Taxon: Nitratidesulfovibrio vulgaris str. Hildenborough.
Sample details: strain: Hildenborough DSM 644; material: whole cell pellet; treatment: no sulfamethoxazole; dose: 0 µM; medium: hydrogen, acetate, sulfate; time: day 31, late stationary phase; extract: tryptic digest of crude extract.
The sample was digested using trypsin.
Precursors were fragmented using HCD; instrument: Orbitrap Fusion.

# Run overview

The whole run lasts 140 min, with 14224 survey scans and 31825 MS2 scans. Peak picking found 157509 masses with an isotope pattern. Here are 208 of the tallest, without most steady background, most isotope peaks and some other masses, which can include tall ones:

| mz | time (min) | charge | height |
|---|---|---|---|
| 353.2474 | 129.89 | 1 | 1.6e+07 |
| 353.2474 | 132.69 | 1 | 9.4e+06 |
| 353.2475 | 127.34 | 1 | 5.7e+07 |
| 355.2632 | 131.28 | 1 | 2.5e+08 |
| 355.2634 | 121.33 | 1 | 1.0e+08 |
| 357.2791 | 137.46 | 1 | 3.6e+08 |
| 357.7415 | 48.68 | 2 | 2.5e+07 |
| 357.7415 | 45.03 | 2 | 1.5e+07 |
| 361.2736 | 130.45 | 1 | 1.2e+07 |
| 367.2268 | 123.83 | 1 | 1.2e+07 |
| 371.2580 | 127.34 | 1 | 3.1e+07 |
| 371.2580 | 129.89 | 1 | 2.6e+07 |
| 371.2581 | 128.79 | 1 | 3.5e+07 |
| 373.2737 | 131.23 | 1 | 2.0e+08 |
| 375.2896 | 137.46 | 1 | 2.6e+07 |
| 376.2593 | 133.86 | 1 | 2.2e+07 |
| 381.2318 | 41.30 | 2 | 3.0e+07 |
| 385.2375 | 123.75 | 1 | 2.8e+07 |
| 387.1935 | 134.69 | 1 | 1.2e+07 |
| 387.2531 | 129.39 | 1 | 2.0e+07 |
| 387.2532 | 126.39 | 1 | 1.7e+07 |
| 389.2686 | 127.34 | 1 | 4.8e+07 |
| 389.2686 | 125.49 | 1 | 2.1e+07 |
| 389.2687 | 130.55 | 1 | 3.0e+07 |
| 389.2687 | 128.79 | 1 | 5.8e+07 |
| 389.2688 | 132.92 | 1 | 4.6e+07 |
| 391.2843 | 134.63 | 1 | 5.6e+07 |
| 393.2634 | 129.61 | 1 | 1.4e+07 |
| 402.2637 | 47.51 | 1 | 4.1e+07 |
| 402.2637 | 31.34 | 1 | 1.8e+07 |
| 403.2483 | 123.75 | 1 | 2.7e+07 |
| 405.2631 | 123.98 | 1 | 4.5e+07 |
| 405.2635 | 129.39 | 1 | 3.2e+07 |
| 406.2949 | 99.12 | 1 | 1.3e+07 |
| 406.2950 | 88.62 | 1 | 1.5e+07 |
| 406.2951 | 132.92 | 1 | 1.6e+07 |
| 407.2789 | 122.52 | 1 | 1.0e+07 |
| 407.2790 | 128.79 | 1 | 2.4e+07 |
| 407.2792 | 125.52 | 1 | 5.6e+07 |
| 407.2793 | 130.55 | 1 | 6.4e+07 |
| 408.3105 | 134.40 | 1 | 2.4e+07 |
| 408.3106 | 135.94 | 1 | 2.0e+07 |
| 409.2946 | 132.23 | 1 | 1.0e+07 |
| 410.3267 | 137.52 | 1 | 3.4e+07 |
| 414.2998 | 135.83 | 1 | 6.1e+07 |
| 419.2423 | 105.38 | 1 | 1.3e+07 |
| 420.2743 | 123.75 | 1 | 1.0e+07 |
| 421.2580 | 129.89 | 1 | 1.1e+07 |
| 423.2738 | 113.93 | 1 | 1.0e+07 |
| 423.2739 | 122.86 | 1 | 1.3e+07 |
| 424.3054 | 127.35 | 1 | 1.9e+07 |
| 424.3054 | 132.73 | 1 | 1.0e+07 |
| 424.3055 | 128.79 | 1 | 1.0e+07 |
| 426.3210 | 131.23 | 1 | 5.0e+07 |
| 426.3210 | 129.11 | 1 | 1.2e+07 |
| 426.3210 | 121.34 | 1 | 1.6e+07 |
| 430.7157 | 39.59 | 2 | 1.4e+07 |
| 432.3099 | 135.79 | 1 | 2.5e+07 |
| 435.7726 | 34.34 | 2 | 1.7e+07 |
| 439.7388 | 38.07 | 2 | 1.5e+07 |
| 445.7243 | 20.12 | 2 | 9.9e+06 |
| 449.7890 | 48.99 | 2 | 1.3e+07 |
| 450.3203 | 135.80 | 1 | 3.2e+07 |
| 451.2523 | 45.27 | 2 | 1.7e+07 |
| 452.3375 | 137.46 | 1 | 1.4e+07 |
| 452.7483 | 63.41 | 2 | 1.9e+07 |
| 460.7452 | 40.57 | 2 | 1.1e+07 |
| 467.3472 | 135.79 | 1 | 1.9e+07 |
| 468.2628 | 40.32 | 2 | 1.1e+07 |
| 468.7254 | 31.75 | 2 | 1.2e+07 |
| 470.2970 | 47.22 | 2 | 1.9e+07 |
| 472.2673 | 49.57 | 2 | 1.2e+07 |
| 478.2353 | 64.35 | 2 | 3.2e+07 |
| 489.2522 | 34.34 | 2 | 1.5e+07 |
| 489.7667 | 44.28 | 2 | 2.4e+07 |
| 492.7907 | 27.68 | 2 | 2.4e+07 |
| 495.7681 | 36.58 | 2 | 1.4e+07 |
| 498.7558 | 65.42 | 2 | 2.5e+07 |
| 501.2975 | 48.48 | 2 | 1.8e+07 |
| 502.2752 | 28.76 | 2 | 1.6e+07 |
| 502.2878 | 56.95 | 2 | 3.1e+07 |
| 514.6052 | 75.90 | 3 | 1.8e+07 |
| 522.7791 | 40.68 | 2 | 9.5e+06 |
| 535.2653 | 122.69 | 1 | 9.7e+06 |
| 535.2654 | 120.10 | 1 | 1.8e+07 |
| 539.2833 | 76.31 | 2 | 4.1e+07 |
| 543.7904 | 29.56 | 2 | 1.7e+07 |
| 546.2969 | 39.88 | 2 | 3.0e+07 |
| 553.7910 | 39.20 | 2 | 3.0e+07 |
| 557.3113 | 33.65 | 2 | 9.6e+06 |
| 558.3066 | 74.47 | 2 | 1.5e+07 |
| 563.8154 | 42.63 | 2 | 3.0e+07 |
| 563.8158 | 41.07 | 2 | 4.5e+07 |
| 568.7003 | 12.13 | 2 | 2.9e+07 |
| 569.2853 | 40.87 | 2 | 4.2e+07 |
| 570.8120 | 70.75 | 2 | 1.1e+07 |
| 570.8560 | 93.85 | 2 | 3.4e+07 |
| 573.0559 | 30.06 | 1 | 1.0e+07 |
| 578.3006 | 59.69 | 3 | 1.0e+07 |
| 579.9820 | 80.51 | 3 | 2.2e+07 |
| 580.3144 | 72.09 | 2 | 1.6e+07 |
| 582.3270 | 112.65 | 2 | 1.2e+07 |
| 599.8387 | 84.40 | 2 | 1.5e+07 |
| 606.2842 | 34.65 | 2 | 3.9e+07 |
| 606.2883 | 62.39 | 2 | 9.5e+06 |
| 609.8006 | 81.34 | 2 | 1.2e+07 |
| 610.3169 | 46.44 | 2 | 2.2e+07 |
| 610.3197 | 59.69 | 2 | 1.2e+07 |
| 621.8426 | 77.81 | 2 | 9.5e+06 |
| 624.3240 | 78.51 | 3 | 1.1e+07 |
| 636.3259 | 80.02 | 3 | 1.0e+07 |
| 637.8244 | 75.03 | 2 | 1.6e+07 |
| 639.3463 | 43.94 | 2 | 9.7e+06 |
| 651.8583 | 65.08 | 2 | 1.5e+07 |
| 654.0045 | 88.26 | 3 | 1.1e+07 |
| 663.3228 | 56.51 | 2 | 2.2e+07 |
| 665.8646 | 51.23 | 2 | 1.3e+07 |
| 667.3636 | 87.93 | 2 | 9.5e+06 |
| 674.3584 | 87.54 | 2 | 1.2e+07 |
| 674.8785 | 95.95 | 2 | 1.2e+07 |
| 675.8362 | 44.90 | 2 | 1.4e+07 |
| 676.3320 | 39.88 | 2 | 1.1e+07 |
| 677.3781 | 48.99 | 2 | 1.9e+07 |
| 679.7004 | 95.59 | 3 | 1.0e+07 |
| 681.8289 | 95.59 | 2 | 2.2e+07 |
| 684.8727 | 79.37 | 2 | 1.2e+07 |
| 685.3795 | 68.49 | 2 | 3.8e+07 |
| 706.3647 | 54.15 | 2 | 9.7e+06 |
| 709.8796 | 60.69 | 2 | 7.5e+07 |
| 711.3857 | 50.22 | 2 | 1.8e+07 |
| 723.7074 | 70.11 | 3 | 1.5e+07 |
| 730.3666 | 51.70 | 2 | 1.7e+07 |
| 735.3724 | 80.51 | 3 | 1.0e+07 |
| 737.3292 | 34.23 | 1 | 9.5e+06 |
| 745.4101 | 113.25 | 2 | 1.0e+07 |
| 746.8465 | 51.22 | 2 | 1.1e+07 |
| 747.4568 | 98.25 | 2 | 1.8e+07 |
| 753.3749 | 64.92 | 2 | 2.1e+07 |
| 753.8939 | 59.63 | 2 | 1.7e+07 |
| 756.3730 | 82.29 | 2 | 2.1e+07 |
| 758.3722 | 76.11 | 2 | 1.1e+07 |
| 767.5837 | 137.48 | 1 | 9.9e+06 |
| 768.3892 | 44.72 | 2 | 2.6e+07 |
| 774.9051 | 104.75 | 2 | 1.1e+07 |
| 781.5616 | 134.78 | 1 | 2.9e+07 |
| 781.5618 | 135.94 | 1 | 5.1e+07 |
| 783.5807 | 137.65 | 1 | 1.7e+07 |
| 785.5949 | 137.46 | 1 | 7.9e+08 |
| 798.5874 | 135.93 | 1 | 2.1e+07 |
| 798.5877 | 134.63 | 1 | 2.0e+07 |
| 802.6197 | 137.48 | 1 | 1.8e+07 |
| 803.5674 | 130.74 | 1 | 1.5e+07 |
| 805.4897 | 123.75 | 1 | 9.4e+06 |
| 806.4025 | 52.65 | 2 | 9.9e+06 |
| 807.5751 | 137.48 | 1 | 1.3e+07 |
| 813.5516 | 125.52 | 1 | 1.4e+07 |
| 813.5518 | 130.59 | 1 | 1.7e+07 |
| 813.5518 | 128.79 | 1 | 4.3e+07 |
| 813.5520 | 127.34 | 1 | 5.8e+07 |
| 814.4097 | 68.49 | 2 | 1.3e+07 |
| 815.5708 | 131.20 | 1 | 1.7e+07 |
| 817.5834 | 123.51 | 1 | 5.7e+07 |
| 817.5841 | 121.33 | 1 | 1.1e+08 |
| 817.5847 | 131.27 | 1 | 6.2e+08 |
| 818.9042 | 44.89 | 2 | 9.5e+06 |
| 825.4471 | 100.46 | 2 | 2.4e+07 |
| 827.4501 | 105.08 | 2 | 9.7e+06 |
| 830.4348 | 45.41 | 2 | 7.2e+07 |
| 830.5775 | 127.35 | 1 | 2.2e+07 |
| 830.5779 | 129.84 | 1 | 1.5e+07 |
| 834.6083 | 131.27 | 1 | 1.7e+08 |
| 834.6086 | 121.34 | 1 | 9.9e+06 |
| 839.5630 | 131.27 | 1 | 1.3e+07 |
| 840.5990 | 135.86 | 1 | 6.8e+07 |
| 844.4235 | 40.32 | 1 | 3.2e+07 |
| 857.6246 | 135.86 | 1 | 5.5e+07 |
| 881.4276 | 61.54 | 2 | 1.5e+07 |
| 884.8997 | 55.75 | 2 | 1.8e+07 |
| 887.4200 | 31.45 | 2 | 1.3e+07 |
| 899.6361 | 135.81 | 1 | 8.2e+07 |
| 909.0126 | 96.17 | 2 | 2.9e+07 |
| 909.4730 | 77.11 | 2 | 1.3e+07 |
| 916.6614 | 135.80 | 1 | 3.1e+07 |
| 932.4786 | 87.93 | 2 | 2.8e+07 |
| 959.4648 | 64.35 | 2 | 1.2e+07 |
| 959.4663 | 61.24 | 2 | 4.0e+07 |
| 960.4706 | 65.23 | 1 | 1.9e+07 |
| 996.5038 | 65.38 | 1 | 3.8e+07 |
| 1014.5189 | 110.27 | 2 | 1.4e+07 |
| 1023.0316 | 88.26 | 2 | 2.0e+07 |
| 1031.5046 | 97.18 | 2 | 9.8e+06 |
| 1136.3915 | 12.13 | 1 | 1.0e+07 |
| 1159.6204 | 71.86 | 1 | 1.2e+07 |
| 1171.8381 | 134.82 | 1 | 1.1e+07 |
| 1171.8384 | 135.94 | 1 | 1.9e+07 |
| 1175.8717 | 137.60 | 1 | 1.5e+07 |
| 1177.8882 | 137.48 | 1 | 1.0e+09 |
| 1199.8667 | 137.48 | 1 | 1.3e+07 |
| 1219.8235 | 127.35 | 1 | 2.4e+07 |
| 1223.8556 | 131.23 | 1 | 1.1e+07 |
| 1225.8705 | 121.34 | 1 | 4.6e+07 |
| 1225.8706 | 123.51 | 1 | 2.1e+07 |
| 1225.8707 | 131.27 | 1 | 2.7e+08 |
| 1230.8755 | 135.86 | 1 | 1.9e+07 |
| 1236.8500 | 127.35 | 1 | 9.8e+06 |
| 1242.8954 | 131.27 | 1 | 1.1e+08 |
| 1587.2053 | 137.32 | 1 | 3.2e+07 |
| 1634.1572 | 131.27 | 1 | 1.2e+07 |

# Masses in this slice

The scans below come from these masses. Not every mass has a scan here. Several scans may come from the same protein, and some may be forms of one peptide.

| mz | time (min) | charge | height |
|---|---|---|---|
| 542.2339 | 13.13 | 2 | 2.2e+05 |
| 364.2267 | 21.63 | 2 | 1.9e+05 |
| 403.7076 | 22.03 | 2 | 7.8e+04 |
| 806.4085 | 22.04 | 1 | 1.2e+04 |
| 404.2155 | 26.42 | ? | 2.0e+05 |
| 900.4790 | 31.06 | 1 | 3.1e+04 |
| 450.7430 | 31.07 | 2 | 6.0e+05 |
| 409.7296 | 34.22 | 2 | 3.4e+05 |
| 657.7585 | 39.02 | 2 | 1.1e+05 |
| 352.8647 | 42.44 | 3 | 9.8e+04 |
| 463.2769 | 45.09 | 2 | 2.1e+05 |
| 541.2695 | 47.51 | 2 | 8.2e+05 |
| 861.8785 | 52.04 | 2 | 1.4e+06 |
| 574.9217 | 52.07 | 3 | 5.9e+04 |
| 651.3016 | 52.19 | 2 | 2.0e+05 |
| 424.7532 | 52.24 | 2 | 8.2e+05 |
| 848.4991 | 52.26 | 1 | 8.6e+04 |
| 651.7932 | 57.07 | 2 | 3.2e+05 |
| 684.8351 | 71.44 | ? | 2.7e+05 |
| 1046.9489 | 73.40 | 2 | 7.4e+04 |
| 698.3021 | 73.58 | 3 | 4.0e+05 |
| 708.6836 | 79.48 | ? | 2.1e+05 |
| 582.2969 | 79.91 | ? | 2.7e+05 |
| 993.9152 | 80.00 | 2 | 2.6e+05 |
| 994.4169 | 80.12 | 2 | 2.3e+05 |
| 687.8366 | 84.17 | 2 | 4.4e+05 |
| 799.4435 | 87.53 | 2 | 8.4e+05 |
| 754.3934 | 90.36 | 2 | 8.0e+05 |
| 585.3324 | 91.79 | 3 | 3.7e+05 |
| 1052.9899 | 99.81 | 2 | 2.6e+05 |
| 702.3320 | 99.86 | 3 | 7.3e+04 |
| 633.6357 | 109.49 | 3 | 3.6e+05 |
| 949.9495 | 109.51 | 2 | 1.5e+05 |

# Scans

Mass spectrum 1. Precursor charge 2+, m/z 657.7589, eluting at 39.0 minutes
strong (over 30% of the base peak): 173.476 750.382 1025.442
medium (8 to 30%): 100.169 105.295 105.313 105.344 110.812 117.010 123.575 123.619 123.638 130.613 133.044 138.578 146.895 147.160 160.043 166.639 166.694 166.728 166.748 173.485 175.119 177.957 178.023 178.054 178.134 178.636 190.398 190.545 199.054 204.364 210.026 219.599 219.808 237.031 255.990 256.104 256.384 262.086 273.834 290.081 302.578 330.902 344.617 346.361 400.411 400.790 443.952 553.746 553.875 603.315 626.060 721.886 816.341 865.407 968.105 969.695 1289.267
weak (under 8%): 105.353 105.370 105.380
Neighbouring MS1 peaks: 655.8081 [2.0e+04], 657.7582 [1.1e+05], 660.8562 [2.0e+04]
Matched peaks: 175.119 is y1, 603.315 is y5, 750.382 is y6, 865.407 is y7, 1025.442 is y8, 290.081 is b2, 133.044 is a1, 262.086 is a2
Peptide call: C(+57.02)EC(+57.02)DFDEIAR [99%]

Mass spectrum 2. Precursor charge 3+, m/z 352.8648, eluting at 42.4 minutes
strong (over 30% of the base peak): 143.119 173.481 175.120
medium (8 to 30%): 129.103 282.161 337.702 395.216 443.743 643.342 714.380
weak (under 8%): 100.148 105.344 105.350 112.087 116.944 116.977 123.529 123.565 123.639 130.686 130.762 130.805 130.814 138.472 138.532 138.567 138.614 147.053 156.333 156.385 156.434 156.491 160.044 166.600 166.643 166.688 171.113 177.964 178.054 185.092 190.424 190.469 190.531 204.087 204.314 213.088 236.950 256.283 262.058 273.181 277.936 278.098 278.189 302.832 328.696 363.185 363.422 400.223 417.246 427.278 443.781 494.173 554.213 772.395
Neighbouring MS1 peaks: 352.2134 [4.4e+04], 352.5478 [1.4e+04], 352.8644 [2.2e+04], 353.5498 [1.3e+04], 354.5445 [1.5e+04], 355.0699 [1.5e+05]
Matched peaks: 175.120 is y1, 273.181 is y4²⁺, 337.702 is y5²⁺, 395.216 is y6²⁺, 443.743 is y7²⁺, 171.113 is b2, 427.278 is y3-NH3, 328.696 is y5-H2O²⁺, 772.395 is y6-NH3, 143.119 is a2, 112.087 is imm R-NH3
Peptide call: GLPDETLRR [99%]

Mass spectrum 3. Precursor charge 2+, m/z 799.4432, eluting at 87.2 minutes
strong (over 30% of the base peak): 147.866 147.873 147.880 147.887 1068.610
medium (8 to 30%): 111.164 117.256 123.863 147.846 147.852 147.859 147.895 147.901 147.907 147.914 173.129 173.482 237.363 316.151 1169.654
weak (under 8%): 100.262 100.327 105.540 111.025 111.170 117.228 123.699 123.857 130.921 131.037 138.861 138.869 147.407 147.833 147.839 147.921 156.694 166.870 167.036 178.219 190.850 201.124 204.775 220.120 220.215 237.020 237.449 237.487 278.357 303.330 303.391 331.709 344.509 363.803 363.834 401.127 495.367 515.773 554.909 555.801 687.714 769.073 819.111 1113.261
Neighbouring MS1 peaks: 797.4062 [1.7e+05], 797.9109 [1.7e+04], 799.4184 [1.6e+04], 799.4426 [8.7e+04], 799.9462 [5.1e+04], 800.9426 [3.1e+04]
Matched peaks: 1068.610 is y10, 1169.654 is y11, 201.124 is b2, 316.151 is b3, 173.129 is a2
Peptide call: TVDLTPLGVDVEALR [90%]

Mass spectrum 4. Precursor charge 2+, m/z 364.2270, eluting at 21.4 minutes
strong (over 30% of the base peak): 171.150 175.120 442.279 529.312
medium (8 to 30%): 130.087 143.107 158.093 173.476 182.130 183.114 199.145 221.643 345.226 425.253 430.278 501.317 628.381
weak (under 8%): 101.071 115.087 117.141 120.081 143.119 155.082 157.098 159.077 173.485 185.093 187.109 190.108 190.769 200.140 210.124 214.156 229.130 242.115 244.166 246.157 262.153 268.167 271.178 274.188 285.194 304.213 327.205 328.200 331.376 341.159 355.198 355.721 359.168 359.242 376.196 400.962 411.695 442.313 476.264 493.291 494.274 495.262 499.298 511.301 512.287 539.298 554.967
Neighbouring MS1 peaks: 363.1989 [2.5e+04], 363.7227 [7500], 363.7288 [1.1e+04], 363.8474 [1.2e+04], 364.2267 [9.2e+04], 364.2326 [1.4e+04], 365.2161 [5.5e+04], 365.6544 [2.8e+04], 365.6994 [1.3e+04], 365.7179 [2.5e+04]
Matched peaks: 175.120 is y1, 345.226 is y3, 442.279 is y4, 221.643 is y4²⁺, 529.312 is y5, 628.381 is y6, 199.145 is b2, 158.093 is y1-NH3, 271.178 is y2-NH3, 328.200 is y3-NH3, 425.253 is y4-NH3, 511.301 is y5-H2O, 512.287 is y5-NH3, 268.167 is b3-H2O, 171.150 is a2, 155.082 is int PG, 157.098 is int SP-CO, 185.093 is int SP, 187.109 is int VS, 242.115 is int SPG, 355.198 is int SPGL
Peptide call: VVSPGLR [99%]

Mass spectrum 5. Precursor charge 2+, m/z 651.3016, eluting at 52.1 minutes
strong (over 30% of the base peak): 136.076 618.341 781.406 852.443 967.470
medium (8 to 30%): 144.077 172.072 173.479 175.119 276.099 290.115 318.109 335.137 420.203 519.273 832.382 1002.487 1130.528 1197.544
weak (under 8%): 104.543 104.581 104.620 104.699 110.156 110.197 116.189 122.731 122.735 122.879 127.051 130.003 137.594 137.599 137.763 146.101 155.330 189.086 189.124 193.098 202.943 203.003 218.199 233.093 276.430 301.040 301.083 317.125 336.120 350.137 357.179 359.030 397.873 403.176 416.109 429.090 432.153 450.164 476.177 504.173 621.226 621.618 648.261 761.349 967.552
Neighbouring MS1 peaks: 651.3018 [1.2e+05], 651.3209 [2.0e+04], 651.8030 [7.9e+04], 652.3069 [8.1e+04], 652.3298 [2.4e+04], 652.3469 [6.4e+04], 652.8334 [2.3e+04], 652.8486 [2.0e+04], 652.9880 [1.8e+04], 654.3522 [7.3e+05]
Matched peaks: 175.119 is y1, 420.203 is y3, 519.273 is y4, 618.341 is y5, 781.406 is y6, 852.443 is y7, 967.470 is y8, 1130.528 is y9, 172.072 is b2, 335.137 is b3, 450.164 is b4, 403.176 is y3-NH3, 317.125 is b3-H2O, 318.109 is b3-NH3, 432.153 is b4-H2O, 504.173 is b5-NH3, 144.077 is a2, 336.120 is int GYD, 350.137 is int YDA, 136.076 is imm Y
Peptide call: NGYDAYVVNMR [99%]

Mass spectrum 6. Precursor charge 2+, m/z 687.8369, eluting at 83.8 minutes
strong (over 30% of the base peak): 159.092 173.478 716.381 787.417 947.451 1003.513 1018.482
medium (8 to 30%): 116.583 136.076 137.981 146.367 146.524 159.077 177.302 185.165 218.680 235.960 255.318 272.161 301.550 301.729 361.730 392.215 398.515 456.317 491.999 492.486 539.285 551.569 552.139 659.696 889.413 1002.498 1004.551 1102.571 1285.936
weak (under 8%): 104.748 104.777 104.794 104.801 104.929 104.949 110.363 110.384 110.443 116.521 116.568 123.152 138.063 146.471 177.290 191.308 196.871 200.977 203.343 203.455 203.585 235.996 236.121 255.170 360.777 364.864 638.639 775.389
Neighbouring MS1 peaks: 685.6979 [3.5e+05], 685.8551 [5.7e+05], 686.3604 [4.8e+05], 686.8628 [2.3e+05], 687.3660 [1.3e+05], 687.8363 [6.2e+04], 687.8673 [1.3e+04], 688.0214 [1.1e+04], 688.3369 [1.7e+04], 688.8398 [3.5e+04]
Matched peaks: 716.381 is y6, 787.417 is y7, 947.451 is y8, 1018.482 is y9, 159.092 is imm W
Peptide call: IGWAC(+57.02)APAELMR [90%]

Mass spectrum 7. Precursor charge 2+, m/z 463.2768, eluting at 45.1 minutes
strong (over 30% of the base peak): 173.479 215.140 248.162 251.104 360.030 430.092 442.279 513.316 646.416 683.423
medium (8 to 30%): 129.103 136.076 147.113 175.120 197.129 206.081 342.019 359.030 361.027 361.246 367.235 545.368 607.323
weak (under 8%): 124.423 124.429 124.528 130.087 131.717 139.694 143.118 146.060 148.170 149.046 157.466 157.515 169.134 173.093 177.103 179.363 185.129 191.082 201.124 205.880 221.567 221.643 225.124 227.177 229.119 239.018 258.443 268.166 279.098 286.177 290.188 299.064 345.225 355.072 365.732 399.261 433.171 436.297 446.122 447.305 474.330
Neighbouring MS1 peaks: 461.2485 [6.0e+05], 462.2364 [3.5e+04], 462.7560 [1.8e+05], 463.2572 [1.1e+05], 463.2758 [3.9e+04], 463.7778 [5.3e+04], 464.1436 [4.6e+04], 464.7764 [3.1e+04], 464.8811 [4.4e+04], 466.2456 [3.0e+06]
Matched peaks: 175.120 is y1, 345.225 is y3, 442.279 is y4, 221.643 is y4²⁺, 513.316 is y5, 683.423 is y7, 225.124 is b2-H2O, 215.140 is a2, 268.166 is int APV
Peptide call: ELGLAPVAR [80%]
Probably co-isolated: DYTAILTK [z=2] - 147.113 is y1, 248.162 is y2, 279.098 is b2, 361.246 is y3, 474.330 is y4, 545.368 is y5, 646.416 is y6

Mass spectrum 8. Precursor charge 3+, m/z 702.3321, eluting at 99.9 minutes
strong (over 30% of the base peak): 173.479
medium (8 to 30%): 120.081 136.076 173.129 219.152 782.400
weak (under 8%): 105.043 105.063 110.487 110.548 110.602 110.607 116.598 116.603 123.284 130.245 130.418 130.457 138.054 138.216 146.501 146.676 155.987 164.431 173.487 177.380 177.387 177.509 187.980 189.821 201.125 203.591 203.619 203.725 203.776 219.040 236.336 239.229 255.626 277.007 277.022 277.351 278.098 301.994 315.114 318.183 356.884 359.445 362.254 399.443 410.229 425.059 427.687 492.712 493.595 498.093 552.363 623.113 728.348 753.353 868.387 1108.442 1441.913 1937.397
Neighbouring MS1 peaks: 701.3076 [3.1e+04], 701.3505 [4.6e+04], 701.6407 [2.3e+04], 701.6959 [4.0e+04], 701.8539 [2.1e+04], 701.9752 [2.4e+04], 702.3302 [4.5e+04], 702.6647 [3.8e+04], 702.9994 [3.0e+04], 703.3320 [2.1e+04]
Matched peaks: 753.353 is y7, 868.387 is y8, 318.183 is b3, 120.081 is imm F, 136.076 is imm Y
Peptide call: VAFVPGC(+57.02)PFYVDGTDTGFR [60%]

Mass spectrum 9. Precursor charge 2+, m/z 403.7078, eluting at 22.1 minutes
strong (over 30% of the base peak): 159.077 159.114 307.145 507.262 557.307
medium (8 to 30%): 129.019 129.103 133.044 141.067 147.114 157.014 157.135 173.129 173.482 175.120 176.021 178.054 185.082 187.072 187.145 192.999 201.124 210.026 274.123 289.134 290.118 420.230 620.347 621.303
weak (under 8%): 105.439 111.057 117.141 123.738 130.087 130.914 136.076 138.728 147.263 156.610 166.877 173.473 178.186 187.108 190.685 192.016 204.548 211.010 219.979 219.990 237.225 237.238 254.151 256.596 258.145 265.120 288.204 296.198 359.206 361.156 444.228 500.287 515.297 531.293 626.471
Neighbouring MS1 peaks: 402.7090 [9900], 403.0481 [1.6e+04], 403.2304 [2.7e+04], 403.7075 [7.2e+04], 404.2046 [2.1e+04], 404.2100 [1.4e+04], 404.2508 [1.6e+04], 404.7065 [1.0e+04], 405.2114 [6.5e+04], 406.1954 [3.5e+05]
Matched peaks: 147.114 is y1, 307.145 is y2, 420.230 is y3, 507.262 is y4, 620.347 is y5, 187.072 is b2, 129.103 is y1-H2O, 130.087 is y1-NH3, 289.134 is y2-H2O, 290.118 is y2-NH3, 159.077 is a2, 361.156 is int SIC(+57.02), 133.044 is imm C(cam)
Peptide call: DAISIC(+57.02)K [85%]

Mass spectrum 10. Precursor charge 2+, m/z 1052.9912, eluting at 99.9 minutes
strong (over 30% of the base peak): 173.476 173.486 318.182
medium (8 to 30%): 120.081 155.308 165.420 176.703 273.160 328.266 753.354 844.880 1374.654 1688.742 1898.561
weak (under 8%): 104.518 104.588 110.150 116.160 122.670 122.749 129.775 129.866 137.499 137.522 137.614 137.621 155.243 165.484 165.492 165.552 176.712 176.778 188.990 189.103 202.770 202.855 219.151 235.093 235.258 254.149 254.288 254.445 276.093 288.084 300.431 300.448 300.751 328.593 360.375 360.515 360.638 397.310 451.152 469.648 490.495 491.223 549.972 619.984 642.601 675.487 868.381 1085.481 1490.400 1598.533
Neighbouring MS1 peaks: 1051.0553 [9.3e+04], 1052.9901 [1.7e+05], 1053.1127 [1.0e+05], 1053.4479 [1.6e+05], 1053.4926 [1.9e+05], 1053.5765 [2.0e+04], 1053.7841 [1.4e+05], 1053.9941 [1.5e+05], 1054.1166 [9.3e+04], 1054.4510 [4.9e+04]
Matched peaks: 753.354 is y7, 868.381 is y8, 1688.742 is y15, 844.880 is y15²⁺, 318.182 is b3, 254.149 is int VPG, 120.081 is imm F
Peptide call: VAFVPGC(+57.02)PFYVDGTDTGFR [90%]

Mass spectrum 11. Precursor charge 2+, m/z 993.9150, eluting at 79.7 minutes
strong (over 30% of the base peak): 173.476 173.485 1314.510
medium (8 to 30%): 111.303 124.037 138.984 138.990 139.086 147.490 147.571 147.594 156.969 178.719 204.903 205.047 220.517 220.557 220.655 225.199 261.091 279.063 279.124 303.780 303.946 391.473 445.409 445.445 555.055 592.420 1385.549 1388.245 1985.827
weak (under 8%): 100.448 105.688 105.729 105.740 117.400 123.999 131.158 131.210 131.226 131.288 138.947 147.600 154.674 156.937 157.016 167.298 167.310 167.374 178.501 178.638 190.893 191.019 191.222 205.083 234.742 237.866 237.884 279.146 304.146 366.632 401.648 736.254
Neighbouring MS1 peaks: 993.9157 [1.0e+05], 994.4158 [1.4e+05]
Matched peaks: 1314.510 is y10, 1385.549 is y11, 261.091 is b2
Peptide call: MEIDLAC(+57.02)EC(+57.02)DFDEIAR [60%]

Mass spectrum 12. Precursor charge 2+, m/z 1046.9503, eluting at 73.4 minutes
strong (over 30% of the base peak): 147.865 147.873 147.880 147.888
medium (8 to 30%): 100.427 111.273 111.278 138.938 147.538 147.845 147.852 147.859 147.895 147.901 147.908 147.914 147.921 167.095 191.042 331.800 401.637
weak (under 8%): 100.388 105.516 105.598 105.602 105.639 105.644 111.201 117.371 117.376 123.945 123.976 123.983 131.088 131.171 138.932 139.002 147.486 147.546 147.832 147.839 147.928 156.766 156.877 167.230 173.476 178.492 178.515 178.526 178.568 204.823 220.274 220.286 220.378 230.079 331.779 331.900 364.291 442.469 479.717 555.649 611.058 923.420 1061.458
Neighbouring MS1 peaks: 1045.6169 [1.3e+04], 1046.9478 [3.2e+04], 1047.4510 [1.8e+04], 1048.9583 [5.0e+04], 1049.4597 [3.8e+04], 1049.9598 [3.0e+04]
Matched peaks: 1061.458 is y8, 230.079 is b2, 923.420 is y16-H2O²⁺
Peptide call: NDSGDTETVLDHTIEC(+57.02)MR [60%]

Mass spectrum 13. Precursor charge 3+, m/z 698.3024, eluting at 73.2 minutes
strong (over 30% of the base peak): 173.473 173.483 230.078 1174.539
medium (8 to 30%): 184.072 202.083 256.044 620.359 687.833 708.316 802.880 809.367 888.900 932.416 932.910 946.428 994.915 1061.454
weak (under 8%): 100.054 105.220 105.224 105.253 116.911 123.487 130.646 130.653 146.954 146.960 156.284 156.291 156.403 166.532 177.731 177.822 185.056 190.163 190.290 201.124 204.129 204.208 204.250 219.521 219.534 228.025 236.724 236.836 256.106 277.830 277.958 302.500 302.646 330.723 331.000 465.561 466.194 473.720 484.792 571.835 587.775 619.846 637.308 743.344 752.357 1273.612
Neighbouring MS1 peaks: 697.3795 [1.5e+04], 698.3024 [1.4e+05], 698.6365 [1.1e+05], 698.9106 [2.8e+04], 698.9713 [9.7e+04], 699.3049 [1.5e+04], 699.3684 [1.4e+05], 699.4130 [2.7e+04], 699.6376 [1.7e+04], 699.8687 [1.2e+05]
Matched peaks: 466.194 is y3, 708.316 is y5, 809.367 is y6, 946.428 is y7, 473.720 is y7²⁺, 1061.454 is y8, 1174.539 is y9, 587.775 is y9²⁺, 1273.612 is y10, 637.308 is y10²⁺, 687.833 is y11²⁺, 752.357 is y12²⁺, 802.880 is y13²⁺, 888.900 is y15²⁺, 932.416 is y16²⁺, 230.078 is b2, 743.344 is y12-H2O²⁺, 202.083 is a2, 932.910 is y16²⁺ M+1
Peptide call: NDSGDTETVLDHTIEC(+57.02)MR [99%]

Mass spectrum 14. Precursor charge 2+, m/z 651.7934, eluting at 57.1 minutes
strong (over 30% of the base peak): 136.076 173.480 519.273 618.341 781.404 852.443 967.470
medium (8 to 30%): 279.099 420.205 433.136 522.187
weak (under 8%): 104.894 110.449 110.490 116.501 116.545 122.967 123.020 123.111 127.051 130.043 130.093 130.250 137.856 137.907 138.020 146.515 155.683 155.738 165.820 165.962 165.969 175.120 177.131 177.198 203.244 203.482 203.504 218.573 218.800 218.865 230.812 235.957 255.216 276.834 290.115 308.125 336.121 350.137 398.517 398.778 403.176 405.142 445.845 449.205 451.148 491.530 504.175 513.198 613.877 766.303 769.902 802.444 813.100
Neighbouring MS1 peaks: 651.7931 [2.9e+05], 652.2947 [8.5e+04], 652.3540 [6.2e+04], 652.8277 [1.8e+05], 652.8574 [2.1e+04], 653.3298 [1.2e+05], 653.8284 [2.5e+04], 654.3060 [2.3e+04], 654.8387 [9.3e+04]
Against scan 5, the neutral mass is about 0.98 Da heavier. Recurring here: scan 5's y1, y3, y4, y5, y6, y7 and y8. Moved by the same mass: that scan's b3 to 336.121, b4 to 451.148.
Matched peaks: 175.120 is y1, 420.205 is y3, 519.273 is y4, 618.341 is y5, 781.404 is y6, 852.443 is y7, 967.470 is y8, 336.121 is b3, 451.148 is b4, 522.187 is b5, 403.176 is y3-NH3, 433.136 is b4-H2O, 504.175 is b5-H2O, 766.303 is b7-H2O, 308.125 is a3, 279.099 is int YD, 350.137 is int YDA, 449.205 is int DAYV, 513.198 is int YDAY, 136.076 is imm Y
Peptide call: N(+0.98)GYDAYVVNMR [99%]

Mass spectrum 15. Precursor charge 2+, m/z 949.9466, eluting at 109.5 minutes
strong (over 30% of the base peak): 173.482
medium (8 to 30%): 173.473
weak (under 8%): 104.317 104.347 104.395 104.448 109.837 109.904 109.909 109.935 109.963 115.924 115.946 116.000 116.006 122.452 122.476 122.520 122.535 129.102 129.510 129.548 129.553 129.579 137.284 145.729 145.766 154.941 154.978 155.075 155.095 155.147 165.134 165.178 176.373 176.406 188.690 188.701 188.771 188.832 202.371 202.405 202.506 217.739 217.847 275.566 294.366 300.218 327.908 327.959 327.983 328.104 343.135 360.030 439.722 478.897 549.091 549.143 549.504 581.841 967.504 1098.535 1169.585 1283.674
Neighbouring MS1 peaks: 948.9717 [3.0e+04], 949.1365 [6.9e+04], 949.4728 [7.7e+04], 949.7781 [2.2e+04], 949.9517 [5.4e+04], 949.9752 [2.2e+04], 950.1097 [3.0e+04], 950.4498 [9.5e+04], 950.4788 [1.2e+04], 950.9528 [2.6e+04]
Matched peaks: 967.504 is y9, 1098.535 is y10, 1169.585 is y11
Peptide call: SDEEGVLAMLEEGGVAHR [60%]

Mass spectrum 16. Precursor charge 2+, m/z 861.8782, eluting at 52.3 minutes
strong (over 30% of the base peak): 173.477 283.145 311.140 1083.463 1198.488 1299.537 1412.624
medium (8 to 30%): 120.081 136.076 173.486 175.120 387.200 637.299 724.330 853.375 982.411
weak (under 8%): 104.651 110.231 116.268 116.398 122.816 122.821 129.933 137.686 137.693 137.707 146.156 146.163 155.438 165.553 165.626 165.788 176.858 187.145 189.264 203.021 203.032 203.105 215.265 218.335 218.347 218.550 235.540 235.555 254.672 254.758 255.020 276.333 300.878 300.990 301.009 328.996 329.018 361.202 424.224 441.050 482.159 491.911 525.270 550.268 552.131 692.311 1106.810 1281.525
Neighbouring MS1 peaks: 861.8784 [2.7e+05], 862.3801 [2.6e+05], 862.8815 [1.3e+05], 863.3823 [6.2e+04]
Matched peaks: 175.120 is y1, 387.200 is y3, 550.268 is y4, 637.299 is y5, 724.330 is y6, 853.375 is y7, 982.411 is y8, 1083.463 is y9, 1198.488 is y10, 1299.537 is y11, 1412.624 is y12, 311.140 is b2, 424.224 is b3, 525.270 is b4, 1281.525 is y11-H2O, 283.145 is a2, 120.081 is imm F, 136.076 is imm Y
Peptide call: FYLTDTEESSYPDR [99%]

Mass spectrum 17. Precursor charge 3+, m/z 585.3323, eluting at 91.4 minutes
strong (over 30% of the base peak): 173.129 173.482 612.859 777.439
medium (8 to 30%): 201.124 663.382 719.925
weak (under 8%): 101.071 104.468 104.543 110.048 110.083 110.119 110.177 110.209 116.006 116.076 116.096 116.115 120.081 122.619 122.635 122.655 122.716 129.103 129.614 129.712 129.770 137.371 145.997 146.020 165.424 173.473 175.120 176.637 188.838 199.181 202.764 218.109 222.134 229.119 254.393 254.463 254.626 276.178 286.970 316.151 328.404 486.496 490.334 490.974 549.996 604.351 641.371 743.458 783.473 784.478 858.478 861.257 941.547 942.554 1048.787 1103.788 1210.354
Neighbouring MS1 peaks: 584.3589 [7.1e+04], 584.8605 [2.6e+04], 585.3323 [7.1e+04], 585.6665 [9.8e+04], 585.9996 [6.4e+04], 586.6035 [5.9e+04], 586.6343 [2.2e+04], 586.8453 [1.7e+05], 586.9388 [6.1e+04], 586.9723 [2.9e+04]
Matched peaks: 175.120 is y1, 743.458 is y6, 858.478 is y7, 612.859 is y11²⁺, 663.382 is y12²⁺, 719.925 is y13²⁺, 777.439 is y14²⁺, 201.124 is b2, 316.151 is b3, 604.351 is y11-NH3²⁺, 173.129 is a2, 229.119 is int DL
Peptide call: TVDLTPLGVDVEALRR [90%]

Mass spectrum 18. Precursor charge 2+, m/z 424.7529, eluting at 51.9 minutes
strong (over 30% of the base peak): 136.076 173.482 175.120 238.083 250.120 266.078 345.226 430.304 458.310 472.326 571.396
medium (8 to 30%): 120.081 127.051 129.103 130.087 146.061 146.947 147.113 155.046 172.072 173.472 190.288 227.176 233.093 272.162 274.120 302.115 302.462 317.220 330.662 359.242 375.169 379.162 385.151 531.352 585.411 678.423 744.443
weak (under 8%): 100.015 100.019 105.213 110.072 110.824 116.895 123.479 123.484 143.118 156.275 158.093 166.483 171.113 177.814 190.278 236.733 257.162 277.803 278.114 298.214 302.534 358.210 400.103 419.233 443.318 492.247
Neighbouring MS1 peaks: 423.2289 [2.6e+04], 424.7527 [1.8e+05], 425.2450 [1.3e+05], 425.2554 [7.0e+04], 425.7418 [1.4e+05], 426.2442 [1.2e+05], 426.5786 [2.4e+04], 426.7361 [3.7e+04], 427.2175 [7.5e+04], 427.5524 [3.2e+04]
Matched peaks: 175.120 is y1, 345.226 is y3, 458.310 is y4, 571.396 is y5, 278.114 is b2, 158.093 is y1-NH3, 257.162 is y2-NH3, 250.120 is a2, 298.214 is int LLA, 136.076 is imm Y
Peptide call: NYLLAVR [95%]

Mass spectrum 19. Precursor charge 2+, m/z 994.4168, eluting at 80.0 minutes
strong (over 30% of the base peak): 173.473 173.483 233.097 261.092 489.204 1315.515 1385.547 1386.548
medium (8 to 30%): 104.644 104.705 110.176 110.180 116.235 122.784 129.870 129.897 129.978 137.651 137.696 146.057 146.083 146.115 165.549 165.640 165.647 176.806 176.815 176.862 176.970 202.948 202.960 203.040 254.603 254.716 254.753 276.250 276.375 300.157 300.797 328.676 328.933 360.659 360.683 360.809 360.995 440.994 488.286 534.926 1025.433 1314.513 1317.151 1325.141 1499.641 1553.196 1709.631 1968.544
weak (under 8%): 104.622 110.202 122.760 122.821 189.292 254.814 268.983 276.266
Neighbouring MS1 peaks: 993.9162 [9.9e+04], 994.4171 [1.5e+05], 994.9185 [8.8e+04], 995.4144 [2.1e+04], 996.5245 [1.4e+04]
Matched peaks: 488.286 is y4, 1025.433 is y8, 1314.513 is y10, 1385.547 is y11, 261.092 is b2, 489.204 is b4, 233.097 is a2, 300.157 is int DLA, 1315.515 is y10 M+1, 1386.548 is y11 M+1
Peptide call: MEIDLAC(+57.02)EC(+57.02)DFDEIAR via the M+1 peak [90%]

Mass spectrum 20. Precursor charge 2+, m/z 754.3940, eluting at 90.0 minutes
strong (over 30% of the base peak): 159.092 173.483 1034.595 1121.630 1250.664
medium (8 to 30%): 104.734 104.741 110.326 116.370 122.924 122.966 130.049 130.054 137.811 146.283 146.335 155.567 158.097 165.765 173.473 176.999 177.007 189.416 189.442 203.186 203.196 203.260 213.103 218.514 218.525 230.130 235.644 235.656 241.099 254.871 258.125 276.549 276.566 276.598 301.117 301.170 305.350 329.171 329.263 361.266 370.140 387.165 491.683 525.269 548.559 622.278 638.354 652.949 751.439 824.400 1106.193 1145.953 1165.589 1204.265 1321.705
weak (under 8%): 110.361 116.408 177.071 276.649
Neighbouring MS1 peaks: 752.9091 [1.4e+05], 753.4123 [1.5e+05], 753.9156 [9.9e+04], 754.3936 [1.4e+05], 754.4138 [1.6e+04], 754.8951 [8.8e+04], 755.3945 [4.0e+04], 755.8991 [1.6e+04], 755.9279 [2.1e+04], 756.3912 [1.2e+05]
Matched peaks: 525.269 is y5, 638.354 is y6, 751.439 is y7, 1034.595 is y10, 1121.630 is y11, 1250.664 is y12, 1321.705 is y13, 258.125 is b2, 387.165 is b3, 230.130 is a2, 159.092 is imm W
Peptide call: WAESPSVLLGSFSK [99%]

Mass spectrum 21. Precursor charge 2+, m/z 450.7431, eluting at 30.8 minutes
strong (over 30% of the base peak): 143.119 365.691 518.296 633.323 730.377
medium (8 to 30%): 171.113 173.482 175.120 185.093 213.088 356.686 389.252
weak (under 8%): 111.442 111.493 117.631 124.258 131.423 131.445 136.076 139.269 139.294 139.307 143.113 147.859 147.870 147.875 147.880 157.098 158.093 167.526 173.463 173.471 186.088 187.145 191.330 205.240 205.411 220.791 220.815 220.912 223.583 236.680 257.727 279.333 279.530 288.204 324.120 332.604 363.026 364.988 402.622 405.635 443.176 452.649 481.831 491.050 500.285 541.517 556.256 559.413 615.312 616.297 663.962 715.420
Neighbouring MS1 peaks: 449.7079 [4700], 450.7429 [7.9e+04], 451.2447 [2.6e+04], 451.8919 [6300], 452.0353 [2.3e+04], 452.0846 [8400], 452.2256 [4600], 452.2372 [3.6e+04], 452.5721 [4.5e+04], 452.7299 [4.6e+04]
Against scan 2, the neutral mass is about 156.10 Da lighter. The peaks in common include that scan's b2 and y1. Shifted by that mass, divided by the ion's charge: scan 2's y7²⁺ to 365.691 (y6²⁺ here).
Matched peaks: 175.120 is y1, 288.204 is y2, 389.252 is y3, 518.296 is y4, 633.323 is y5, 730.377 is y6, 365.691 is y6²⁺, 171.113 is b2, 158.093 is y1-NH3, 500.285 is y4-H2O, 615.312 is y5-H2O, 616.297 is y5-NH3, 356.686 is y6-H2O²⁺, 143.119 is a2, 185.093 is int PD-CO, 213.088 is int PD, 443.176 is int PDET
Peptide call: GLPDETLR [99%]

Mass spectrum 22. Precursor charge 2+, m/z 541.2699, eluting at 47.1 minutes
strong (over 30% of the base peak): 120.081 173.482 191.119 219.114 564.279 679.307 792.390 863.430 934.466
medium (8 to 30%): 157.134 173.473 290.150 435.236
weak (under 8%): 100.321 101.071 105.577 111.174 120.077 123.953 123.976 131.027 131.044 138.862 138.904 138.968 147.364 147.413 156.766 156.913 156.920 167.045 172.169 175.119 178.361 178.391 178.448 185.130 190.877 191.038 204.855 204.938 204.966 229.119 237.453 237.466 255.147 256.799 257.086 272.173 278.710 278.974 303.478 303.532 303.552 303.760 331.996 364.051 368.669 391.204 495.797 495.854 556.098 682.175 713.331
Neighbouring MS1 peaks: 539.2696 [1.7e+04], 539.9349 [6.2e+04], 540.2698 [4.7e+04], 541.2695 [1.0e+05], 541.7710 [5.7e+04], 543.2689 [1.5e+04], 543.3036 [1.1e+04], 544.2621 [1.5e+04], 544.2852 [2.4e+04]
Matched peaks: 175.119 is y1, 272.173 is y2, 435.236 is y3, 564.279 is y4, 679.307 is y5, 792.390 is y6, 863.430 is y7, 934.466 is y8, 219.114 is b2, 290.150 is b3, 255.147 is y2-NH3, 191.119 is a2, 157.134 is int AL-CO, 185.130 is int AL, 229.119 is int LD, 120.081 is imm F
Peptide call: FAALDEYPR [99%]

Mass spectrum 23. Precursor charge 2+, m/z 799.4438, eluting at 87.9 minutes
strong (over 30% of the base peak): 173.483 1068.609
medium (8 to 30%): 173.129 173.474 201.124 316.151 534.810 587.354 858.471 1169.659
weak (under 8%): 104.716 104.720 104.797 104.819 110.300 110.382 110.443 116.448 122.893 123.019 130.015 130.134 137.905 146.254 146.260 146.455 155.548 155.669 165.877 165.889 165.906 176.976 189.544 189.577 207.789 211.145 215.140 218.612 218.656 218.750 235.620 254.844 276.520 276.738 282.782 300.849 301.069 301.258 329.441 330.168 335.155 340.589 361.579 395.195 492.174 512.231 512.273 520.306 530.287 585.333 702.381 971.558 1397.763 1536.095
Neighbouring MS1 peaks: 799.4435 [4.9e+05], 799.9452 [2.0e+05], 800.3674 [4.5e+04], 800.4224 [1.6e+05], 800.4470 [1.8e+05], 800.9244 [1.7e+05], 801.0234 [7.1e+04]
Same precursor as scan 3. Shared peaks include that scan's b2, b3, y10 and y11.
Matched peaks: 587.354 is y5, 702.381 is y6, 858.471 is y8, 971.558 is y9, 1068.609 is y10, 534.810 is y10²⁺, 1169.659 is y11, 585.333 is y11²⁺, 1397.763 is y13, 201.124 is b2, 316.151 is b3, 530.287 is b5, 512.273 is b5-H2O, 173.129 is a2, 211.145 is int PL, 215.140 is int LT, 330.168 is int DLT
Peptide call: TVDLTPLGVDVEALR [99%]

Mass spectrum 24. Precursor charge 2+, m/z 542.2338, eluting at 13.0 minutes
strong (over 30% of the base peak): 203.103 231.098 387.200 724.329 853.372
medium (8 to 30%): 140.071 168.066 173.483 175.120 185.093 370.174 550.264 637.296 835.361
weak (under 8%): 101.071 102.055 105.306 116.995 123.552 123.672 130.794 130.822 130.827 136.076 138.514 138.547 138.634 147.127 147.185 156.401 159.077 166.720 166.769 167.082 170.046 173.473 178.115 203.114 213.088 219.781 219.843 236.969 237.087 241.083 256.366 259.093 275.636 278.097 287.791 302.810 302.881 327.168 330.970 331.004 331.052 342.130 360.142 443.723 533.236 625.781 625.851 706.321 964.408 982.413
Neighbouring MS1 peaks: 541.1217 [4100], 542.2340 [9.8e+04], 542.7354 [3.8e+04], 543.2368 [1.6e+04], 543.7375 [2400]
Compared with scan 16, the neutral mass is about 639.29 Da lighter. Shared peaks include scan 16's y1, y3, y4, y5, y6, y7 and y8.
Matched peaks: 175.120 is y1, 387.200 is y3, 550.264 is y4, 275.636 is y4²⁺, 637.296 is y5, 724.329 is y6, 853.372 is y7, 982.413 is y8, 231.098 is b2, 360.142 is b3, 370.174 is y3-NH3, 706.321 is y6-H2O, 835.361 is y7-H2O, 964.408 is y8-H2O, 213.088 is b2-H2O, 342.130 is b3-H2O, 203.103 is a2, 241.083 is int EE-H2O, 259.093 is int EE, 102.055 is imm E, 136.076 is imm Y
Peptide call: TEESSYPDR [99%]

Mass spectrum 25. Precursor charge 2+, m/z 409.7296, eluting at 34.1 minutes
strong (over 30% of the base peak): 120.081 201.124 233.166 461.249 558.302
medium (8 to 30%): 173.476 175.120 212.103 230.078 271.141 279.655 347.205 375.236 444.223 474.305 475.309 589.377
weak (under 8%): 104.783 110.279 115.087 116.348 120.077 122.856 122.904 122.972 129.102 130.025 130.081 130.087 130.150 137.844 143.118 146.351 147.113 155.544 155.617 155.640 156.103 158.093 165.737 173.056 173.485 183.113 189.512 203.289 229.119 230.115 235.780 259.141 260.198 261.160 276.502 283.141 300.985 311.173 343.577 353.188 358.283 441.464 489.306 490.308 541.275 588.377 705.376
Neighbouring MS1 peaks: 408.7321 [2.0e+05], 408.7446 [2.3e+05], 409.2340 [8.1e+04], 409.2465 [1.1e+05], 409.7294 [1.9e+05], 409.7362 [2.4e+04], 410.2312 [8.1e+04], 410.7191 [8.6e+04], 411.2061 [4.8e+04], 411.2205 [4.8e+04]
Matched peaks: 175.120 is y1, 347.205 is y3, 461.249 is y4, 558.302 is y5, 279.655 is y5²⁺, 705.376 is y6, 353.188 is y6²⁺, 261.160 is b2, 158.093 is y1-NH3, 259.141 is y2-NH3, 444.223 is y4-NH3, 541.275 is y5-NH3, 271.141 is y5-NH3²⁺, 233.166 is a2, 212.103 is int PN, 283.141 is int PNA, 120.081 is imm F
Peptide call: LFPNATR [98%]

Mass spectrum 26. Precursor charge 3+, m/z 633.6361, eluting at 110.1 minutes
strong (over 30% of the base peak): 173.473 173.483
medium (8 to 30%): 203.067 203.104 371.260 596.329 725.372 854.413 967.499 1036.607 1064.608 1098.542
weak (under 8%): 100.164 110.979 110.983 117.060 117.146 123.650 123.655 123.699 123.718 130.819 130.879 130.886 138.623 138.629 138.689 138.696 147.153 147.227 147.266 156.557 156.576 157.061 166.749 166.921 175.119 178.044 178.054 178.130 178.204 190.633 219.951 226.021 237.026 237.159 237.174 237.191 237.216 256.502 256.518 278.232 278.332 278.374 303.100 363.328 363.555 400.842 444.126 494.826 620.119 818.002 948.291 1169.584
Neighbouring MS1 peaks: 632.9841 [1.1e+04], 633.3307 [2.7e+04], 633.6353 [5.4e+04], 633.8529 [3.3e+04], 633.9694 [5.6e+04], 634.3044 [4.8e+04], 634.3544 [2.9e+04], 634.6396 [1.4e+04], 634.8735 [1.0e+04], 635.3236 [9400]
Matched peaks: 175.119 is y1, 596.329 is y6, 725.372 is y7, 854.413 is y8, 967.499 is y9, 1098.542 is y10, 1169.584 is y11, 203.067 is b2
Peptide call: SDEEGVLAMLEEGGVAHR [90%]

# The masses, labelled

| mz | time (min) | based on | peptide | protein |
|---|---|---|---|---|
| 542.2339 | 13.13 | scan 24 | TEESSYPDR | HD domain protein (Q727F2) |
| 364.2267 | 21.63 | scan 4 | VVSPGLR | Aminotransferase, classes I and II (Q729I6) |
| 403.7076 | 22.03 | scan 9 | DAISIC(+57.02)K | HD domain protein (Q727F2) |
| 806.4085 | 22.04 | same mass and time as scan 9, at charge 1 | DAISIC(+57.02)K | HD domain protein (Q727F2) |
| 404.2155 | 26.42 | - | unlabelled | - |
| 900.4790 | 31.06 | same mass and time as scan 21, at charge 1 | GLPDETLR | HD domain protein (Q727F2) |
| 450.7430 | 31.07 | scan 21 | GLPDETLR | HD domain protein (Q727F2) |
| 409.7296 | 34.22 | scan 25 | LFPNATR | HD domain protein (Q727F2) |
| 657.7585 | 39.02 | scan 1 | C(+57.02)EC(+57.02)DFDEIAR | HD domain protein (Q727F2) |
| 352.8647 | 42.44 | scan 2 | GLPDETLRR | HD domain protein (Q727F2) |
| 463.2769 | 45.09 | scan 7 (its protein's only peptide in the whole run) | ELGLAPVAR (uncertain) | Lipoprotein, putative (Q72EJ5), if the peptide is right (rests on one peptide) |
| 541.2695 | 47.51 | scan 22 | FAALDEYPR | HD domain protein (Q727F2) |
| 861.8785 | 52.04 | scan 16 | FYLTDTEESSYPDR | HD domain protein (Q727F2) |
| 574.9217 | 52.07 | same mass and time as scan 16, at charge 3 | FYLTDTEESSYPDR | HD domain protein (Q727F2) |
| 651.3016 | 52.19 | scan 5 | NGYDAYVVNMR | HD domain protein (Q727F2) |
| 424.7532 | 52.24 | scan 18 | NYLLAVR | HD domain protein (Q727F2) |
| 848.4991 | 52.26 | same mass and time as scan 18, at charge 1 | NYLLAVR | HD domain protein (Q727F2) |
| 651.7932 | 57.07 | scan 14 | N(+0.98)GYDAYVVNMR | HD domain protein (Q727F2) |
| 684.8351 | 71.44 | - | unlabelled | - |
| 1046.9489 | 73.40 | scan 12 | NDSGDTETVLDHTIEC(+57.02)MR (uncertain) | HD domain protein (Q727F2), if the peptide is right |
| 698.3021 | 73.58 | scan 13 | NDSGDTETVLDHTIEC(+57.02)MR | HD domain protein (Q727F2) |
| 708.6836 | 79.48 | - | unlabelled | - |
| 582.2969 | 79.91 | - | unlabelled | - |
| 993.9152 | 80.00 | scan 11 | MEIDLAC(+57.02)EC(+57.02)DFDEIAR (uncertain) | HD domain protein (Q727F2), if the peptide is right |
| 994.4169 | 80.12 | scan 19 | MEIDLAC(+57.02)EC(+57.02)DFDEIAR via the M+1 peak | HD domain protein (Q727F2) |
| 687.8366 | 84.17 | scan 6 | IGWAC(+57.02)APAELMR | Aminotransferase, classes I and II (Q729I6) |
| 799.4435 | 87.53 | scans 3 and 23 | TVDLTPLGVDVEALR | Aminotransferase, classes I and II (Q729I6) |
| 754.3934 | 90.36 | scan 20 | WAESPSVLLGSFSK | Aminotransferase, classes I and II (Q729I6) |
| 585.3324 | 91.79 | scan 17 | TVDLTPLGVDVEALRR | Aminotransferase, classes I and II (Q729I6) |
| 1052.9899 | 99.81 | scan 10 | VAFVPGC(+57.02)PFYVDGTDTGFR | Aminotransferase, classes I and II (Q729I6) |
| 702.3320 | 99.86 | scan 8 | VAFVPGC(+57.02)PFYVDGTDTGFR (uncertain) | Aminotransferase, classes I and II (Q729I6), if the peptide is right |
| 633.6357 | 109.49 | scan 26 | SDEEGVLAMLEEGGVAHR | HD domain protein (Q727F2) |
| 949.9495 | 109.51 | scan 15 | SDEEGVLAMLEEGGVAHR (uncertain) | HD domain protein (Q727F2), if the peptide is right |

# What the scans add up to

- Scans 1, 2, 5, 9, 13, 14, 16, 18, 19, 21, 22, 24, 25 and 26: 13 peptides of HD domain protein (DVU_2903, Q727F2). These scans cover residues 7-13, 18-28, 40-94, 144-159, 238-255 and 342-350 of its 442 residues. Scans 11, 12 and 15 may belong here too.
- Scans 3, 4, 6, 10, 17, 20 and 23: 6 peptides of Aminotransferase, classes I and II (DVU_2364, Q729I6). These scans cover residues 139-154, 217-249 and 342-360 of its 388 residues. Scan 8 may belong here too.